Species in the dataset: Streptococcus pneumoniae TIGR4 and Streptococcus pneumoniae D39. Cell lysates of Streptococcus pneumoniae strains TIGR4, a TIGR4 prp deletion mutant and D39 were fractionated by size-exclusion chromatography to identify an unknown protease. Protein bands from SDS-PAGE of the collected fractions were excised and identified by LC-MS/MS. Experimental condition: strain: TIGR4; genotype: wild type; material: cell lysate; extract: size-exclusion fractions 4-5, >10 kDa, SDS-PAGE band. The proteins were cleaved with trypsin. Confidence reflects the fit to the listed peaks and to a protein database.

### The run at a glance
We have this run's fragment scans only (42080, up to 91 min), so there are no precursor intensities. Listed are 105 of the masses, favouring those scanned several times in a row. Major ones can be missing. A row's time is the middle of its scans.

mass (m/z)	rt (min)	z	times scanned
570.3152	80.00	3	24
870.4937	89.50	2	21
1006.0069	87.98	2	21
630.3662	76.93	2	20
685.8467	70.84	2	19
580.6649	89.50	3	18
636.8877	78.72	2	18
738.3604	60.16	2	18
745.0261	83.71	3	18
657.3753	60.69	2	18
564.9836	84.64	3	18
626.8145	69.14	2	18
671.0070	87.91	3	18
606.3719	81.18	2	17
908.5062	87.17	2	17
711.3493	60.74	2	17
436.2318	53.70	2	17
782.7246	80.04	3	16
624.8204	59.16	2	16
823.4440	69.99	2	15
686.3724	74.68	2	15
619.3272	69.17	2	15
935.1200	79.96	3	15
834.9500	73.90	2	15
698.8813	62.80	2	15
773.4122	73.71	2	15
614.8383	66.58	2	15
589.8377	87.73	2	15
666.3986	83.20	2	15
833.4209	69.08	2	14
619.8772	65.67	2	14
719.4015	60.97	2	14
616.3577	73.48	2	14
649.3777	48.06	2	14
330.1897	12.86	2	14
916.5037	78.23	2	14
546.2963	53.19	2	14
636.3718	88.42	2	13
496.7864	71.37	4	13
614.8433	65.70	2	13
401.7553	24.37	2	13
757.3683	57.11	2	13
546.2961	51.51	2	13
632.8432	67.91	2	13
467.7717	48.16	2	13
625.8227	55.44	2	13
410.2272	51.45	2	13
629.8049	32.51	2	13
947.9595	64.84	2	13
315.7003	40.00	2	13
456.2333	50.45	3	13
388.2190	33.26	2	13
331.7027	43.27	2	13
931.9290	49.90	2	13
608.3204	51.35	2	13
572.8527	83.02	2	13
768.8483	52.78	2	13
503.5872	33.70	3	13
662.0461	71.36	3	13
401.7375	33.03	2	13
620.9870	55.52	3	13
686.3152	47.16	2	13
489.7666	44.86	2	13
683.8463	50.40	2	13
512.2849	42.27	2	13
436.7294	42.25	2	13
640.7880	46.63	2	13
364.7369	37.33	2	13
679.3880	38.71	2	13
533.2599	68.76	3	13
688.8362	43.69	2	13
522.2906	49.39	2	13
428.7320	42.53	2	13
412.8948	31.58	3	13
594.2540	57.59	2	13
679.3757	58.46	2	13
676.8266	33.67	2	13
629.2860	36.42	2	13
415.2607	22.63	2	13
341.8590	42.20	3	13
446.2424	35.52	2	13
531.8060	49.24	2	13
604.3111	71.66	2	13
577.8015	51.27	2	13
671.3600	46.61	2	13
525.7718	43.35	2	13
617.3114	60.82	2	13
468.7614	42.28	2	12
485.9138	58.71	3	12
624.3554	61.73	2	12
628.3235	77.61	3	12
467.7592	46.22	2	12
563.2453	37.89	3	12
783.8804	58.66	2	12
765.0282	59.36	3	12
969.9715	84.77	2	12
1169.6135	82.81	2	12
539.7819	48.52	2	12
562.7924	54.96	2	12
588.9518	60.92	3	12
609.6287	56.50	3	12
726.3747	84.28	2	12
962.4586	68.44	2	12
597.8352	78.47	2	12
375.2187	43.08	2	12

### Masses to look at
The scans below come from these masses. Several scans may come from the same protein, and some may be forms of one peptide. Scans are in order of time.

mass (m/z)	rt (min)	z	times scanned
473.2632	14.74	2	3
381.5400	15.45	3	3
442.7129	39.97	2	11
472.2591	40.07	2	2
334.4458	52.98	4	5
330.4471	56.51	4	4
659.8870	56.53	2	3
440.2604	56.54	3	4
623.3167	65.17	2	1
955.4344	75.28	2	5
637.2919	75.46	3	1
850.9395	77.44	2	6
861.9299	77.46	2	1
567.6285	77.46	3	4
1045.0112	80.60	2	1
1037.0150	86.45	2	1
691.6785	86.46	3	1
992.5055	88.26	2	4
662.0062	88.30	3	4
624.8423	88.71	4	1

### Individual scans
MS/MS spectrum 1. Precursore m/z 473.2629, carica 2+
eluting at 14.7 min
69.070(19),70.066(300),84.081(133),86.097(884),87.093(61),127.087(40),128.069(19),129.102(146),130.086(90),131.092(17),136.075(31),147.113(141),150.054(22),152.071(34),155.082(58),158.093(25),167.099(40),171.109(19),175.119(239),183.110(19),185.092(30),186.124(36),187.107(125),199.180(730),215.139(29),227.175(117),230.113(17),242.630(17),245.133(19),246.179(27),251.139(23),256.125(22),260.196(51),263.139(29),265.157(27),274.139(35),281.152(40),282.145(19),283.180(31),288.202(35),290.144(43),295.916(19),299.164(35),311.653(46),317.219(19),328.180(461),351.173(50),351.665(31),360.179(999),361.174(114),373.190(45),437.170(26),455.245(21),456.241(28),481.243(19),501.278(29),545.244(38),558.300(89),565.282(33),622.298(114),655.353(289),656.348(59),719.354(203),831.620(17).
Putative peptide: IIPGKM[Oxidation]DR - 98%
Marked peaks: y1 +R = 175.119 | y2 +D = 290.144 | y4 +KM[Oxidation] = 565.282 | y5 +G = 622.298 | y5 2+ = 311.653 | y6 +P = 719.354 | y6 2+ = 360.179 | b2 +II = 227.175 | y1-NH3 = 158.093 | y4-CH4SO = 501.278 | y4-H2O 2+ = 274.139 | y5-CH4SO = 558.300 | y6-CH4SO = 655.353 | y6-CH4SO 2+ = 328.180 | y6-H2O 2+ = 351.173 | y6-NH3 2+ = 351.665 | a2 = 199.180 | internal-PG-CO = 127.087 | internal-PG = 155.082 | internal-GK = 186.124 | imm P = 70.066 | imm K-NH3 = 84.081 | imm L/I = 86.097

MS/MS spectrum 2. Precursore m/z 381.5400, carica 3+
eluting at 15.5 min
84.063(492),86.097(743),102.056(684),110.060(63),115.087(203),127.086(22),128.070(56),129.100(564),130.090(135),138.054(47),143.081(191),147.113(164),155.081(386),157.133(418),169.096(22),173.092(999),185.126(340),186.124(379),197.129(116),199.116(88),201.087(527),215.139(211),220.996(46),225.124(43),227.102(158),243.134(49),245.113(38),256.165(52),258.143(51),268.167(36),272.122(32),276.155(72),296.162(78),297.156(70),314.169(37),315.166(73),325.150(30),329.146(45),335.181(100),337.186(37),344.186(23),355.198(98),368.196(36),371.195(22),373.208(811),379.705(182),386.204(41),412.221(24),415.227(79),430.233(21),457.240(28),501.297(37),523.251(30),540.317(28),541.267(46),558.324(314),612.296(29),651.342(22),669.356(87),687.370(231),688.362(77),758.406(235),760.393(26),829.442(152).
Putative peptide: AELAAEGKPEK - 99%
Marked peaks: y1 +K = 147.113 | y2 +E = 276.155 | y3 +P = 373.208 | y4 +K = 501.297 | y5 +G = 558.324 | y6 +E = 687.370 | y6 2+ = 344.186 | y7 +A = 758.406 | y7 2+ = 379.705 | y8 +A = 829.442 | y8 2+ = 415.227 | b2 +AE = 201.087 | b3 +L = 314.169 | y2-H2O = 258.143 | y3-H2O = 355.198 | y5-H2O = 540.317 | y6-H2O = 669.356 | y6-H2O 2+ = 335.181 | y7-NH3 2+ = 371.195 | b3-H2O = 296.162 | a2 = 173.092 | internal-AA-CO = 115.087 | internal-AA = 143.081 | internal-GK = 186.124 | internal-EL-CO = 215.139 | internal-EL-H2O = 225.124 | internal-PE = 227.102 | internal-EL = 243.134 | internal-LAA = 256.165 | internal-AAE = 272.122 | internal-EGK-H2O = 297.156 | internal-EGK = 315.166 | internal-AAEG = 329.146 | internal-AEGK = 386.204 | internal-EGKP = 412.221 | imm L/I = 86.097 | imm E = 102.056

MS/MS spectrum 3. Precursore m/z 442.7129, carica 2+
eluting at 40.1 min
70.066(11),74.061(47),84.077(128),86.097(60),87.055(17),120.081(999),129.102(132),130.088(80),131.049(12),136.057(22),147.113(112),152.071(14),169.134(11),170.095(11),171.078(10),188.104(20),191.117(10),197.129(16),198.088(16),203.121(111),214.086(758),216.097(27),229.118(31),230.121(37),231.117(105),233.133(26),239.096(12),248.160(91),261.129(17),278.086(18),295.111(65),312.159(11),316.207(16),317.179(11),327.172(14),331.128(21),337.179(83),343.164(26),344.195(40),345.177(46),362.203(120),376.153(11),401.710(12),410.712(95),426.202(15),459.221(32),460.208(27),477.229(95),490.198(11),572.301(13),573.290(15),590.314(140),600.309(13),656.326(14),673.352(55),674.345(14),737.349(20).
Putative peptide: FM[Oxidation]LDNTK - 99%
Marked peaks: y1 +K = 147.113 | y2 +T = 248.160 | y3 +N = 362.203 | y4 +D = 477.229 | y5 +L = 590.314 | y6 +M[Oxidation] = 737.349 | b2 +FM[Oxidation] = 295.111 | y1-H2O = 129.102 | y1-NH3 = 130.088 | y3-H2O = 344.195 | y3-NH3 = 345.177 | y4-H2O = 459.221 | y4-NH3 = 460.208 | y5-H2O = 572.301 | y5-NH3 = 573.290 | y6-CH4SO = 673.352 | p-CH4SO 2+ = 410.712 | internal-NT-CO = 188.104 | internal-NT-H2O = 198.088 | internal-NT = 216.097 | internal-LD = 229.118 | internal-M[Oxidation]LD = 376.153 | internal-M[Oxidation]LDN = 490.198 | imm T = 74.061 | imm L/I = 86.097 | imm N = 87.055 | imm F = 120.081

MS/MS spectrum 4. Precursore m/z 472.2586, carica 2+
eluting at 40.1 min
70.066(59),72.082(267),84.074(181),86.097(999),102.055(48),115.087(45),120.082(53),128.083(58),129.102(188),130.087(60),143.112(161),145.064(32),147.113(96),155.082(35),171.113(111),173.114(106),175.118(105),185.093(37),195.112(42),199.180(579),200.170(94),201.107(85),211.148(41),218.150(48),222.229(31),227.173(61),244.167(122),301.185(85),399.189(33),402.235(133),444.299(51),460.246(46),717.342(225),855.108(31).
Putative peptide: LIGEETGPK - 99%
Marked peaks: y1 +K = 147.113 | y2 +P = 244.167 | y3 +G = 301.185 | y4 +T = 402.235 | y7 +GEE = 717.342 | b2 +LI = 227.173 | y1-H2O = 129.102 | y1-NH3 = 130.087 | a2 = 199.180 | internal-GP = 155.082 | internal-IG = 171.113 | imm P = 70.066 | imm L/I = 86.097 | imm E = 102.055

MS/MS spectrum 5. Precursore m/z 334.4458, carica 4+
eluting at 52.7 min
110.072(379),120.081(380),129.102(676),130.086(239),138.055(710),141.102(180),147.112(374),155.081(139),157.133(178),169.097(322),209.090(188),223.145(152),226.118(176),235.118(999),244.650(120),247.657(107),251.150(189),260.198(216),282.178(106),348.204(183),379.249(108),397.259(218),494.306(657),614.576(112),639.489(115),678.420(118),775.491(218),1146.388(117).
Putative peptide: AM[Oxidation]VNKPALPHLK - 99%
Marked peaks: y1 +K = 147.112 | y2 +L = 260.198 | y3 +H = 397.259 | y4 +P = 494.306 | y4 2+ = 247.657 | y6 +AL = 678.420 | y7 +P = 775.491 | y1-H2O = 129.102 | y1-NH3 = 130.086 | b2-CH4SO = 155.081 | internal-PAL = 282.178 | internal-LPH = 348.204 | imm H = 110.072

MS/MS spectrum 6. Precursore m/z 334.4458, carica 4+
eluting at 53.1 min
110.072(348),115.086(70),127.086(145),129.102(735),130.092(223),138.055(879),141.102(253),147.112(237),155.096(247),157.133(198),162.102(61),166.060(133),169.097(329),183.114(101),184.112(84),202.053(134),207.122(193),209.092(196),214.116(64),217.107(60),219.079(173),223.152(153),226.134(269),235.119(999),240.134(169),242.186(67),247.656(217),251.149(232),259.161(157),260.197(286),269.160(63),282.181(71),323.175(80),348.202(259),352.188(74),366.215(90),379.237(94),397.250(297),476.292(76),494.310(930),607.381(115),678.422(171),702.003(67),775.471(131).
Same precursor as scan 5 and at about the same time. The peaks in common include scan 5's y1, y2, y3, y4, y4 2+ and y6.
Putative peptide: AM[Oxidation]VNKPALPHLK - 99%
Marked peaks: y1 +K = 147.112 | y2 +L = 260.197 | y3 +H = 397.250 | y4 +P = 494.310 | y4 2+ = 247.656 | y5 +L = 607.381 | y6 +A = 678.422 | y7 +P = 775.471 | y7 3+ = 259.161 | b2 +AM[Oxidation] = 219.079 | y1-H2O = 129.102 | y2-H2O = 242.186 | y4-H2O = 476.292 | internal-PAL = 282.181 | internal-LPH = 348.202 | imm H = 110.072

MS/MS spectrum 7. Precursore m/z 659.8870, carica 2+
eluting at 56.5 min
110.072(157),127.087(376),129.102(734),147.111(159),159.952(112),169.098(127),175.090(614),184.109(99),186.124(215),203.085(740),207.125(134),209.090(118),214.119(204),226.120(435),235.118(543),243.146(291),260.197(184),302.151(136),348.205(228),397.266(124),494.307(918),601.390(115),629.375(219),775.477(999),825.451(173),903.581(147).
Compared with scan 5, the neutral mass is about 15.99 Da lighter. The peaks in common include scan 5's y1, y2, y4 and y7.
Putative peptide: AMVNKPALPHLK - 99%
Marked peaks: y1 +K = 147.111 | y2 +L = 260.197 | y4 +PH = 494.307 | y7 +PAL = 775.477 | y8 +K = 903.581 | b2 +AM = 203.085 | b3 +V = 302.151 | b8 = 825.451 | y1-H2O = 129.102 | a2 = 175.090 | internal-PA = 169.098 | internal-VN-CO = 186.124 | internal-PH-CO = 207.125 | internal-VN = 214.119 | internal-PH = 235.118 | internal-PALPHL = 629.375 | imm H = 110.072

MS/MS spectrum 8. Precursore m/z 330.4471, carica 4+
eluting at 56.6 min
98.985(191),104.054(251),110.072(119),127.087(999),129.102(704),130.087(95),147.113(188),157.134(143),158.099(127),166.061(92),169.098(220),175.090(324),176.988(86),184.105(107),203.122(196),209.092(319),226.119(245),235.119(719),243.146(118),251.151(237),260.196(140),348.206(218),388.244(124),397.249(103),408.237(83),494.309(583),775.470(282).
The same neutral mass as scan 7, in a different charge state and at about the same time. Shared peaks include that scan's y1, y2, y4 and y7.
Putative peptide: AMVNKPALPHLK - 90%
Marked peaks: y1 +K = 147.113 | y2 +L = 260.196 | y3 +H = 397.249 | y4 +P = 494.309 | y7 +PAL = 775.470 | y7 2+ = 388.244 | y1-H2O = 129.102 | y1-NH3 = 130.087 | a2 = 175.090 | imm M = 104.054 | imm H = 110.072

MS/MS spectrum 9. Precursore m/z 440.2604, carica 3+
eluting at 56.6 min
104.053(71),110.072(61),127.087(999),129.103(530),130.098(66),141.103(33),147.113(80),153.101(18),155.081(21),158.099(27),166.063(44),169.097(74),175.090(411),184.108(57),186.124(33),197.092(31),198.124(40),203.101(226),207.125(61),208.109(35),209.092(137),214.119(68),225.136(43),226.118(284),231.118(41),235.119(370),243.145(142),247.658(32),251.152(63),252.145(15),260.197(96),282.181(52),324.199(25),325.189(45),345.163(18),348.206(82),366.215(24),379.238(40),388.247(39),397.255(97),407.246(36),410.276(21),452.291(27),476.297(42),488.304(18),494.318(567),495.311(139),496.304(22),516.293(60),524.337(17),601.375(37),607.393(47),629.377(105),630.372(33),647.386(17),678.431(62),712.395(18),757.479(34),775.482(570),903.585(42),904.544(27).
Same neutral mass as scan 7, in a different charge state and at about the same time. Shared peaks include scan 7's y1, y2, y4, y7 and y8.
Putative peptide: AMVNKPALPHLK - 99%
Marked peaks: y1 +K = 147.113 | y2 +L = 260.197 | y3 +H = 397.255 | y4 +P = 494.318 | y4 2+ = 247.658 | y5 +L = 607.393 | y6 +A = 678.431 | y7 +P = 775.482 | y7 2+ = 388.247 | y8 +K = 903.585 | y8 2+ = 452.291 | b7 = 712.395 | y1-H2O = 129.103 | y4-H2O = 476.297 | a2 = 175.090 | internal-PAL = 282.181 | internal-LPH = 348.206 | internal-KPAL = 410.276 | internal-PALPH = 516.293 | internal-PALPHL = 629.377 | imm M = 104.053 | imm H = 110.072

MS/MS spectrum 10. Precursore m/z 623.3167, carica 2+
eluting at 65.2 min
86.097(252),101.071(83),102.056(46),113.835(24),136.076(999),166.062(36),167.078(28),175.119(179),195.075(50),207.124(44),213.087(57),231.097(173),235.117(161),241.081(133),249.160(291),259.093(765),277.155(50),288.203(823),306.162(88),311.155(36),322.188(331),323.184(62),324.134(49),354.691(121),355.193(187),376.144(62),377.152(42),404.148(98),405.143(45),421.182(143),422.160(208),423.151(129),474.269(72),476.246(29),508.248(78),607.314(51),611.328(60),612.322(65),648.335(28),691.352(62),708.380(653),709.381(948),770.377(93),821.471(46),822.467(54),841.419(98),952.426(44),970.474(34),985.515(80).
Putative peptide: LYQAYVADFR - 99%
Marked peaks: y1 +R = 175.119 | y2 +F = 322.188 | y4 +AD = 508.248 | y5 +V = 607.314 | y6 +Y = 770.377 | y7 +A = 841.419 | b2 +LY = 277.155 | b4 +QA = 476.246 | a2 = 249.160 | imm L/I = 86.097 | imm Q = 101.071 | imm Y = 136.076

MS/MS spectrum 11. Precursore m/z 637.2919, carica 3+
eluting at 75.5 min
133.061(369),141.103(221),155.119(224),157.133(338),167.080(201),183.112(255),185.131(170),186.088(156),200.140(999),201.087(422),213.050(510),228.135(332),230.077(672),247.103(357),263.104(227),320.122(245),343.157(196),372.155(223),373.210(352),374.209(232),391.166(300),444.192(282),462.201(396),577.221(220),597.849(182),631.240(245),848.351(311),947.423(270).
Putative peptide: AANDFEAEVAATM[Oxidation]AAALNN - 90%
Marked peaks: y1 +N = 133.061 | y2 +N = 247.103 | b4 = 372.155 | b8 = 848.351 | b9 +V = 947.423 | y2-NH3 = 230.077 | y3-NH3 = 343.157 | b6-NH3 = 631.240 | internal-AATM[Oxidation] = 391.166

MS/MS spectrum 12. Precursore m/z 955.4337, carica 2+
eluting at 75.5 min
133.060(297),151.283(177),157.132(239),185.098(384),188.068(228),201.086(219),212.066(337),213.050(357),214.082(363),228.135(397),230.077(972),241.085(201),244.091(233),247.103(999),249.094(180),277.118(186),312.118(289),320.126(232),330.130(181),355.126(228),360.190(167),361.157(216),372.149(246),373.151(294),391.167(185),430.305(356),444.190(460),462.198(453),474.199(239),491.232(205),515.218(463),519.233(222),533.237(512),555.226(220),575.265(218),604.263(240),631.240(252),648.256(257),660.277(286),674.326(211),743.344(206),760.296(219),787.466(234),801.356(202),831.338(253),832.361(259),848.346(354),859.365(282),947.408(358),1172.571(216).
Same neutral mass as scan 11, in a different charge state and at about the same time. Shared peaks include that scan's b4, b8, b9, y1 and y2.
Putative peptide: AANDFEAEVAATM[Oxidation]AAALNN - 90%
Marked peaks: y1 +N = 133.060 | y2 +N = 247.103 | y3 +L = 360.190 | b4 = 372.149 | b6 +FE = 648.256 | b8 +AE = 848.346 | b9 +V = 947.408 | y2-NH3 = 230.077 | b4-NH3 = 355.126 | b6-NH3 = 631.240 | internal-EAE-H2O = 312.118 | internal-ATM[Oxidation] = 320.126 | internal-EAE = 330.130 | internal-AATM[Oxidation] = 391.167

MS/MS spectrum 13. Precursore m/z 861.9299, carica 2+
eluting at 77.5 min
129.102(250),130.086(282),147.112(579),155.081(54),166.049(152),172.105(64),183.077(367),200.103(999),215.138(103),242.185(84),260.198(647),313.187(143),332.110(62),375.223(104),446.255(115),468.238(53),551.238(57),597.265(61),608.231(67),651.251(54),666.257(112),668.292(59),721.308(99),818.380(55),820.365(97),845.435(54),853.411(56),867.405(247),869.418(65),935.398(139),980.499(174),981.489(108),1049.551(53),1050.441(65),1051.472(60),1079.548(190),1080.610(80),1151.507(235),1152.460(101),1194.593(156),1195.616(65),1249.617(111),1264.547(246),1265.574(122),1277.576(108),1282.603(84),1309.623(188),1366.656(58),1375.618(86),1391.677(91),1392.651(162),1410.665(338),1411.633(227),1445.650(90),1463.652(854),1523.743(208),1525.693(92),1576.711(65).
Putative peptide: AQLTDDVIAQAEADIK and a sodium ion in place of a proton (+21.982 Da), position not fixed by the fragments - 90%
Marked peaks: y1 +K = 147.112 | y2 +I = 260.198 | y3 +D = 375.223 | y4 +A = 446.255 | y8 = 867.405 | y9 +I = 980.499 | y11 +DV = 1194.593 | y12 +D = 1309.623 | y13 +T = 1410.665 | y14 +L = 1523.743 | b2 +AQ = 200.103 | b3 +L = 313.187 | b12 = 1277.576 | b14 +AD = 1463.652 | y1-H2O = 129.102 | y1-NH3 = 130.086 | y2-H2O = 242.185 | y13-H2O = 1392.651 | b2-NH3 = 183.077 | b14-H2O = 1445.650 | a2 = 172.105 | p-NH3 2+ = 853.411 | internal-LT = 215.138 | internal-TDD = 332.110

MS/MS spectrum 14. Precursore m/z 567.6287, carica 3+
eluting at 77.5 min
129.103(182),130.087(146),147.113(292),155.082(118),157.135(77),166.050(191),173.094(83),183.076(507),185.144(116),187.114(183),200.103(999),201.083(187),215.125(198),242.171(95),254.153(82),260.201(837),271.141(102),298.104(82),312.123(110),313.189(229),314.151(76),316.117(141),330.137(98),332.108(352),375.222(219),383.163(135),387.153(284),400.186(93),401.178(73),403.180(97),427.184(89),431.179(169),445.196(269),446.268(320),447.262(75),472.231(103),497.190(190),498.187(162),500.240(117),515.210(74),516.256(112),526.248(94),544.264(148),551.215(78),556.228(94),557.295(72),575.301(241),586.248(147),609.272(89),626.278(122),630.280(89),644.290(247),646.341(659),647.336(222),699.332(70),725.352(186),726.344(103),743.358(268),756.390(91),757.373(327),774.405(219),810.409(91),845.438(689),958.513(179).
Against scan 13, this peptide measures about 21.98 Da lighter. The peaks in common include scan 13's b2, b3, y1, y2 and y3. Moved by the same mass: that scan's y8 to 845.438, y9 to 958.513.
Putative peptide: AQLTDDVIAQAEADIK - 99%
Marked peaks: y1 +K = 147.113 | y2 +I = 260.201 | y3 +D = 375.222 | y4 +A = 446.268 | y5 +E = 575.301 | y6 +A = 646.341 | y7 +Q = 774.405 | y8 +A = 845.438 | y9 +I = 958.513 | b2 +AQ = 200.103 | b3 +L = 313.189 | b6 +TDD = 644.290 | b7 +V = 743.358 | y1-H2O = 129.103 | y1-NH3 = 130.087 | y5-H2O = 557.295 | y7-H2O = 756.390 | y7-NH3 = 757.373 | b2-NH3 = 183.076 | b6-H2O = 626.278 | b7-H2O = 725.352 | b7-NH3 = 726.344 | internal-AQA = 271.141 | internal-TDD = 332.108 | internal-AEAD = 387.153 | internal-TDDV = 431.179 | internal-LTDD = 445.196

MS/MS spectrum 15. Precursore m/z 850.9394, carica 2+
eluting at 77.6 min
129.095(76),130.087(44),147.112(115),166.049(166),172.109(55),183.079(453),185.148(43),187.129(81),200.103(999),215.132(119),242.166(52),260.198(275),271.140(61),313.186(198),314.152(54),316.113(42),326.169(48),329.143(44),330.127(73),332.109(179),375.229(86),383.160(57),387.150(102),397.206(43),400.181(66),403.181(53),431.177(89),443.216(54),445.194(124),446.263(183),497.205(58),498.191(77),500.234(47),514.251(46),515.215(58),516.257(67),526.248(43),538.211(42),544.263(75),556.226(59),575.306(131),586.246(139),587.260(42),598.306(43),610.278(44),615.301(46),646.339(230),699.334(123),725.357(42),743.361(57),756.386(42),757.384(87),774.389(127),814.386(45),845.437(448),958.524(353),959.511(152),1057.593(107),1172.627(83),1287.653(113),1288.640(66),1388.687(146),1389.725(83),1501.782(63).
The same neutral mass as scan 14, in a different charge state and at about the same time. Recurring here: that scan's y2, y3, y4, y5, y6, y7, y8 and y9.
Putative peptide: AQLTDDVIAQAEADIK - 99%
Marked peaks: y1 +K = 147.112 | y2 +I = 260.198 | y3 +D = 375.229 | y4 +A = 446.263 | y5 +E = 575.306 | y6 +A = 646.339 | y7 +Q = 774.389 | y8 +A = 845.437 | y9 +I = 958.524 | y10 +V = 1057.593 | y11 +D = 1172.627 | y12 +D = 1287.653 | y13 +T = 1388.687 | y14 +L = 1501.782 | b2 +AQ = 200.103 | b3 +L = 313.186 | b7 = 743.361 | y1-NH3 = 130.087 | y7-H2O = 756.386 | y7-NH3 = 757.384 | b2-NH3 = 183.079 | b4-NH3 = 397.206 | b7-H2O = 725.357 | a2 = 172.109 | internal-AQA = 271.140 | internal-EAD = 316.113 | internal-TDD = 332.109 | internal-AEAD = 387.150 | internal-AQAE = 400.181 | internal-TDDV = 431.177 | internal-DDVI = 443.216 | internal-LTDD = 445.194

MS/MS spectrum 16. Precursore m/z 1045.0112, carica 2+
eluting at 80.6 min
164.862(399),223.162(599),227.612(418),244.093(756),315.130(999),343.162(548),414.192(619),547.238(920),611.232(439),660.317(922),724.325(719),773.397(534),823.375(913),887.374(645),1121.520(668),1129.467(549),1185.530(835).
Putative peptide: VDQAYTLLAQVYIM[Oxidation]DDSK - 90%
Marked peaks: y5 = 611.232 | y6 +I = 724.325 | y7 +Y = 887.374 | y10 +AQV = 1185.530 | b3 +VDQ = 343.162 | b4 +A = 414.192 | y6-CH4SO = 660.317 | y7-CH4SO = 823.375 | b7-H2O = 773.397 | internal-DQA = 315.130

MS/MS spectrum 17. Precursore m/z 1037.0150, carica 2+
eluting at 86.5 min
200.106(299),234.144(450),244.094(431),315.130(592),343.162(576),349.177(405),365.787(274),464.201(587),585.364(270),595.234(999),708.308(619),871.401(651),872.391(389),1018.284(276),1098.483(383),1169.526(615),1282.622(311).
Relative to scan 16, the neutral mass is about 15.99 Da lighter. Shared peaks include scan 16's b3. Shifted by that mass: that scan's y5 to 595.234, y7 to 871.401.
Putative peptide: VDQAYTLLAQVYIMDDSK - 90%
Marked peaks: y2 +SK = 234.144 | y3 +D = 349.177 | y4 +D = 464.201 | y5 +M = 595.234 | y7 +YI = 871.401 | y11 = 1282.622 | b3 +VDQ = 343.162 | internal-QA = 200.106 | internal-DQ = 244.094 | internal-DQA = 315.130

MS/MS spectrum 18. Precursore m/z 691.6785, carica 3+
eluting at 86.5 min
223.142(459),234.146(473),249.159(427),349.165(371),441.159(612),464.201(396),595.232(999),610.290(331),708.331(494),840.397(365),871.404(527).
The same neutral mass as scan 17, at another charge and at about the same time. Recurring here: scan 17's y2, y4 and y5.
Putative peptide: VDQAYTLLAQVYIMDDSK - 90%
Marked peaks: y2 +SK = 234.146 | y3 +D = 349.165 | y4 +D = 464.201 | y5 +M = 595.232 | y6 +I = 708.331

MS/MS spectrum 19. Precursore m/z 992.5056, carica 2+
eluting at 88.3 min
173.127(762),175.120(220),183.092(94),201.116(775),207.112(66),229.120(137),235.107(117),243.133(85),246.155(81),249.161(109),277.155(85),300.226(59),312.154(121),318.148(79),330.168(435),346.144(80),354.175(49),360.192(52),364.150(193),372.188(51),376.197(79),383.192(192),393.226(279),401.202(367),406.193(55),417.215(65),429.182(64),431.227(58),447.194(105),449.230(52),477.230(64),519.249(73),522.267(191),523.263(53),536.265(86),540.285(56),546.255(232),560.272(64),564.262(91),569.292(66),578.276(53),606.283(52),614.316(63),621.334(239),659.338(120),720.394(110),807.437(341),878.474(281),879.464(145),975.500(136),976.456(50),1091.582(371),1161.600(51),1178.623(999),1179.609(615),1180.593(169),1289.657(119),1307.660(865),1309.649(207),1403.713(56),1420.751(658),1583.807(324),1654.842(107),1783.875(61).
Putative peptide: TVEAYLESVNASVVEFAR - 99%
Marked peaks: y1 +R = 175.120 | y2 +A = 246.155 | y3 +F = 393.226 | y4 +E = 522.267 | y5 +V = 621.334 | y6 +V = 720.394 | y7 +S = 807.437 | y8 +A = 878.474 | y10 +VN = 1091.582 | y11 +S = 1178.623 | y12 +E = 1307.660 | y13 +L = 1420.751 | y14 +Y = 1583.807 | y15 +A = 1654.842 | y16 +E = 1783.875 | b3 +TVE = 330.168 | b4 +A = 401.202 | b5 +Y = 564.262 | y3-NH3 = 376.197 | y9-NH3 = 975.500 | y11-NH3 = 1161.600 | y12-H2O = 1289.657 | y13-NH3 = 1403.713 | b3-H2O = 312.154 | b4-H2O = 383.192 | b5-H2O = 546.255 | b6-H2O = 659.338 | a2 = 173.127 | internal-AY-CO = 207.112 | internal-VE = 229.120 | internal-AY = 235.107 | internal-LE = 243.133 | internal-YL-CO = 249.161 | internal-YL = 277.155 | internal-EAY = 364.150 | internal-SVNA = 372.188

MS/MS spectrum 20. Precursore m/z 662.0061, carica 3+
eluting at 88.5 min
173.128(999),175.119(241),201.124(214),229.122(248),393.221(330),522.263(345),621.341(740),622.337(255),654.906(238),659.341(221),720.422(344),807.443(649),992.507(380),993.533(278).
The same neutral mass as scan 19, in a different charge state and at about the same time. Recurring here: scan 19's y1, y3, y4, y5 and y7.
Putative peptide: TVEAYLESVNASVVEFAR - 90%
Marked peaks: y1 +R = 175.119 | y3 +FA = 393.221 | y4 +E = 522.263 | y5 +V = 621.341 | y7 +SV = 807.443 | b2 +TV = 201.124 | b9 = 992.507 | b6-H2O = 659.341 | a2 = 173.128

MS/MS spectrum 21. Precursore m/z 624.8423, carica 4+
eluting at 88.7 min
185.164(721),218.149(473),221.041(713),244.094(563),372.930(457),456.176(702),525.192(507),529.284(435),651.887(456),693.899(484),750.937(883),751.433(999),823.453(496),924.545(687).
Putative peptide: LVQPNEDSIPTAGLHTIEHLLAK - 60%
Marked peaks: y2 +AK = 218.149 | y8 = 924.545 | y12 2+ = 651.887 | y14 2+ +PT = 750.937 | y13-NH3 2+ = 693.899 | a2 = 185.164 | internal-NE = 244.094 | internal-PNED = 456.176 | y14 2+ iso1 = 751.433

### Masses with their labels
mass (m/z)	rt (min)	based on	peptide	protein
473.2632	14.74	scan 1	IIPGKM[Oxidation]DR	tsf
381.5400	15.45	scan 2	AELAAEGKPEK	tsf
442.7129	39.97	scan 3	FM[Oxidation]LDNTK	tsf
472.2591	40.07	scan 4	LIGEETGPK	luxS
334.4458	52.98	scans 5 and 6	AM[Oxidation]VNKPALPHLK	tsf
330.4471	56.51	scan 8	AMVNKPALPHLK	tsf
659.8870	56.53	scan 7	AMVNKPALPHLK	tsf
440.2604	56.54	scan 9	AMVNKPALPHLK	tsf
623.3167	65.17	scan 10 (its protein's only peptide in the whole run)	LYQAYVADFR	3-isopropylmalate dehydrogenase (A0A0H2UQA4) (rests on one peptide)
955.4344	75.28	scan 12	AANDFEAEVAATM[Oxidation]AAALNN	tsf
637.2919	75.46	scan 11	AANDFEAEVAATM[Oxidation]AAALNN	tsf
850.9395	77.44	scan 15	AQLTDDVIAQAEADIK	tsf
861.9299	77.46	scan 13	AQLTDDVIAQAEADIK and a sodium ion in place of a proton (+21.982 Da), position not fixed by the fragments	tsf
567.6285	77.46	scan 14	AQLTDDVIAQAEADIK	tsf
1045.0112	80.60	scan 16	VDQAYTLLAQVYIM[Oxidation]DDSK	tsf
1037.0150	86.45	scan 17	VDQAYTLLAQVYIMDDSK	tsf
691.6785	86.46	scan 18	VDQAYTLLAQVYIMDDSK	tsf
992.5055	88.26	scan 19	TVEAYLESVNASVVEFAR	tsf
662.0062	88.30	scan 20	TVEAYLESVNASVVEFAR	tsf
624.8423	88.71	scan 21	LVQPNEDSIPTAGLHTIEHLLAK (uncertain)	luxS, if the peptide is right

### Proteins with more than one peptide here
- Scans 1, 2, 3, 5, 6, 7, 8, 9, 11, 12, 13, 14, 15, 16, 17, 18, 19 and 20: 8 peptides of Elongation factor Ts (tsf, Q04HW4). These scans cover residues 221-232, 237-263, 268-318 and 328-346 of its 346 residues.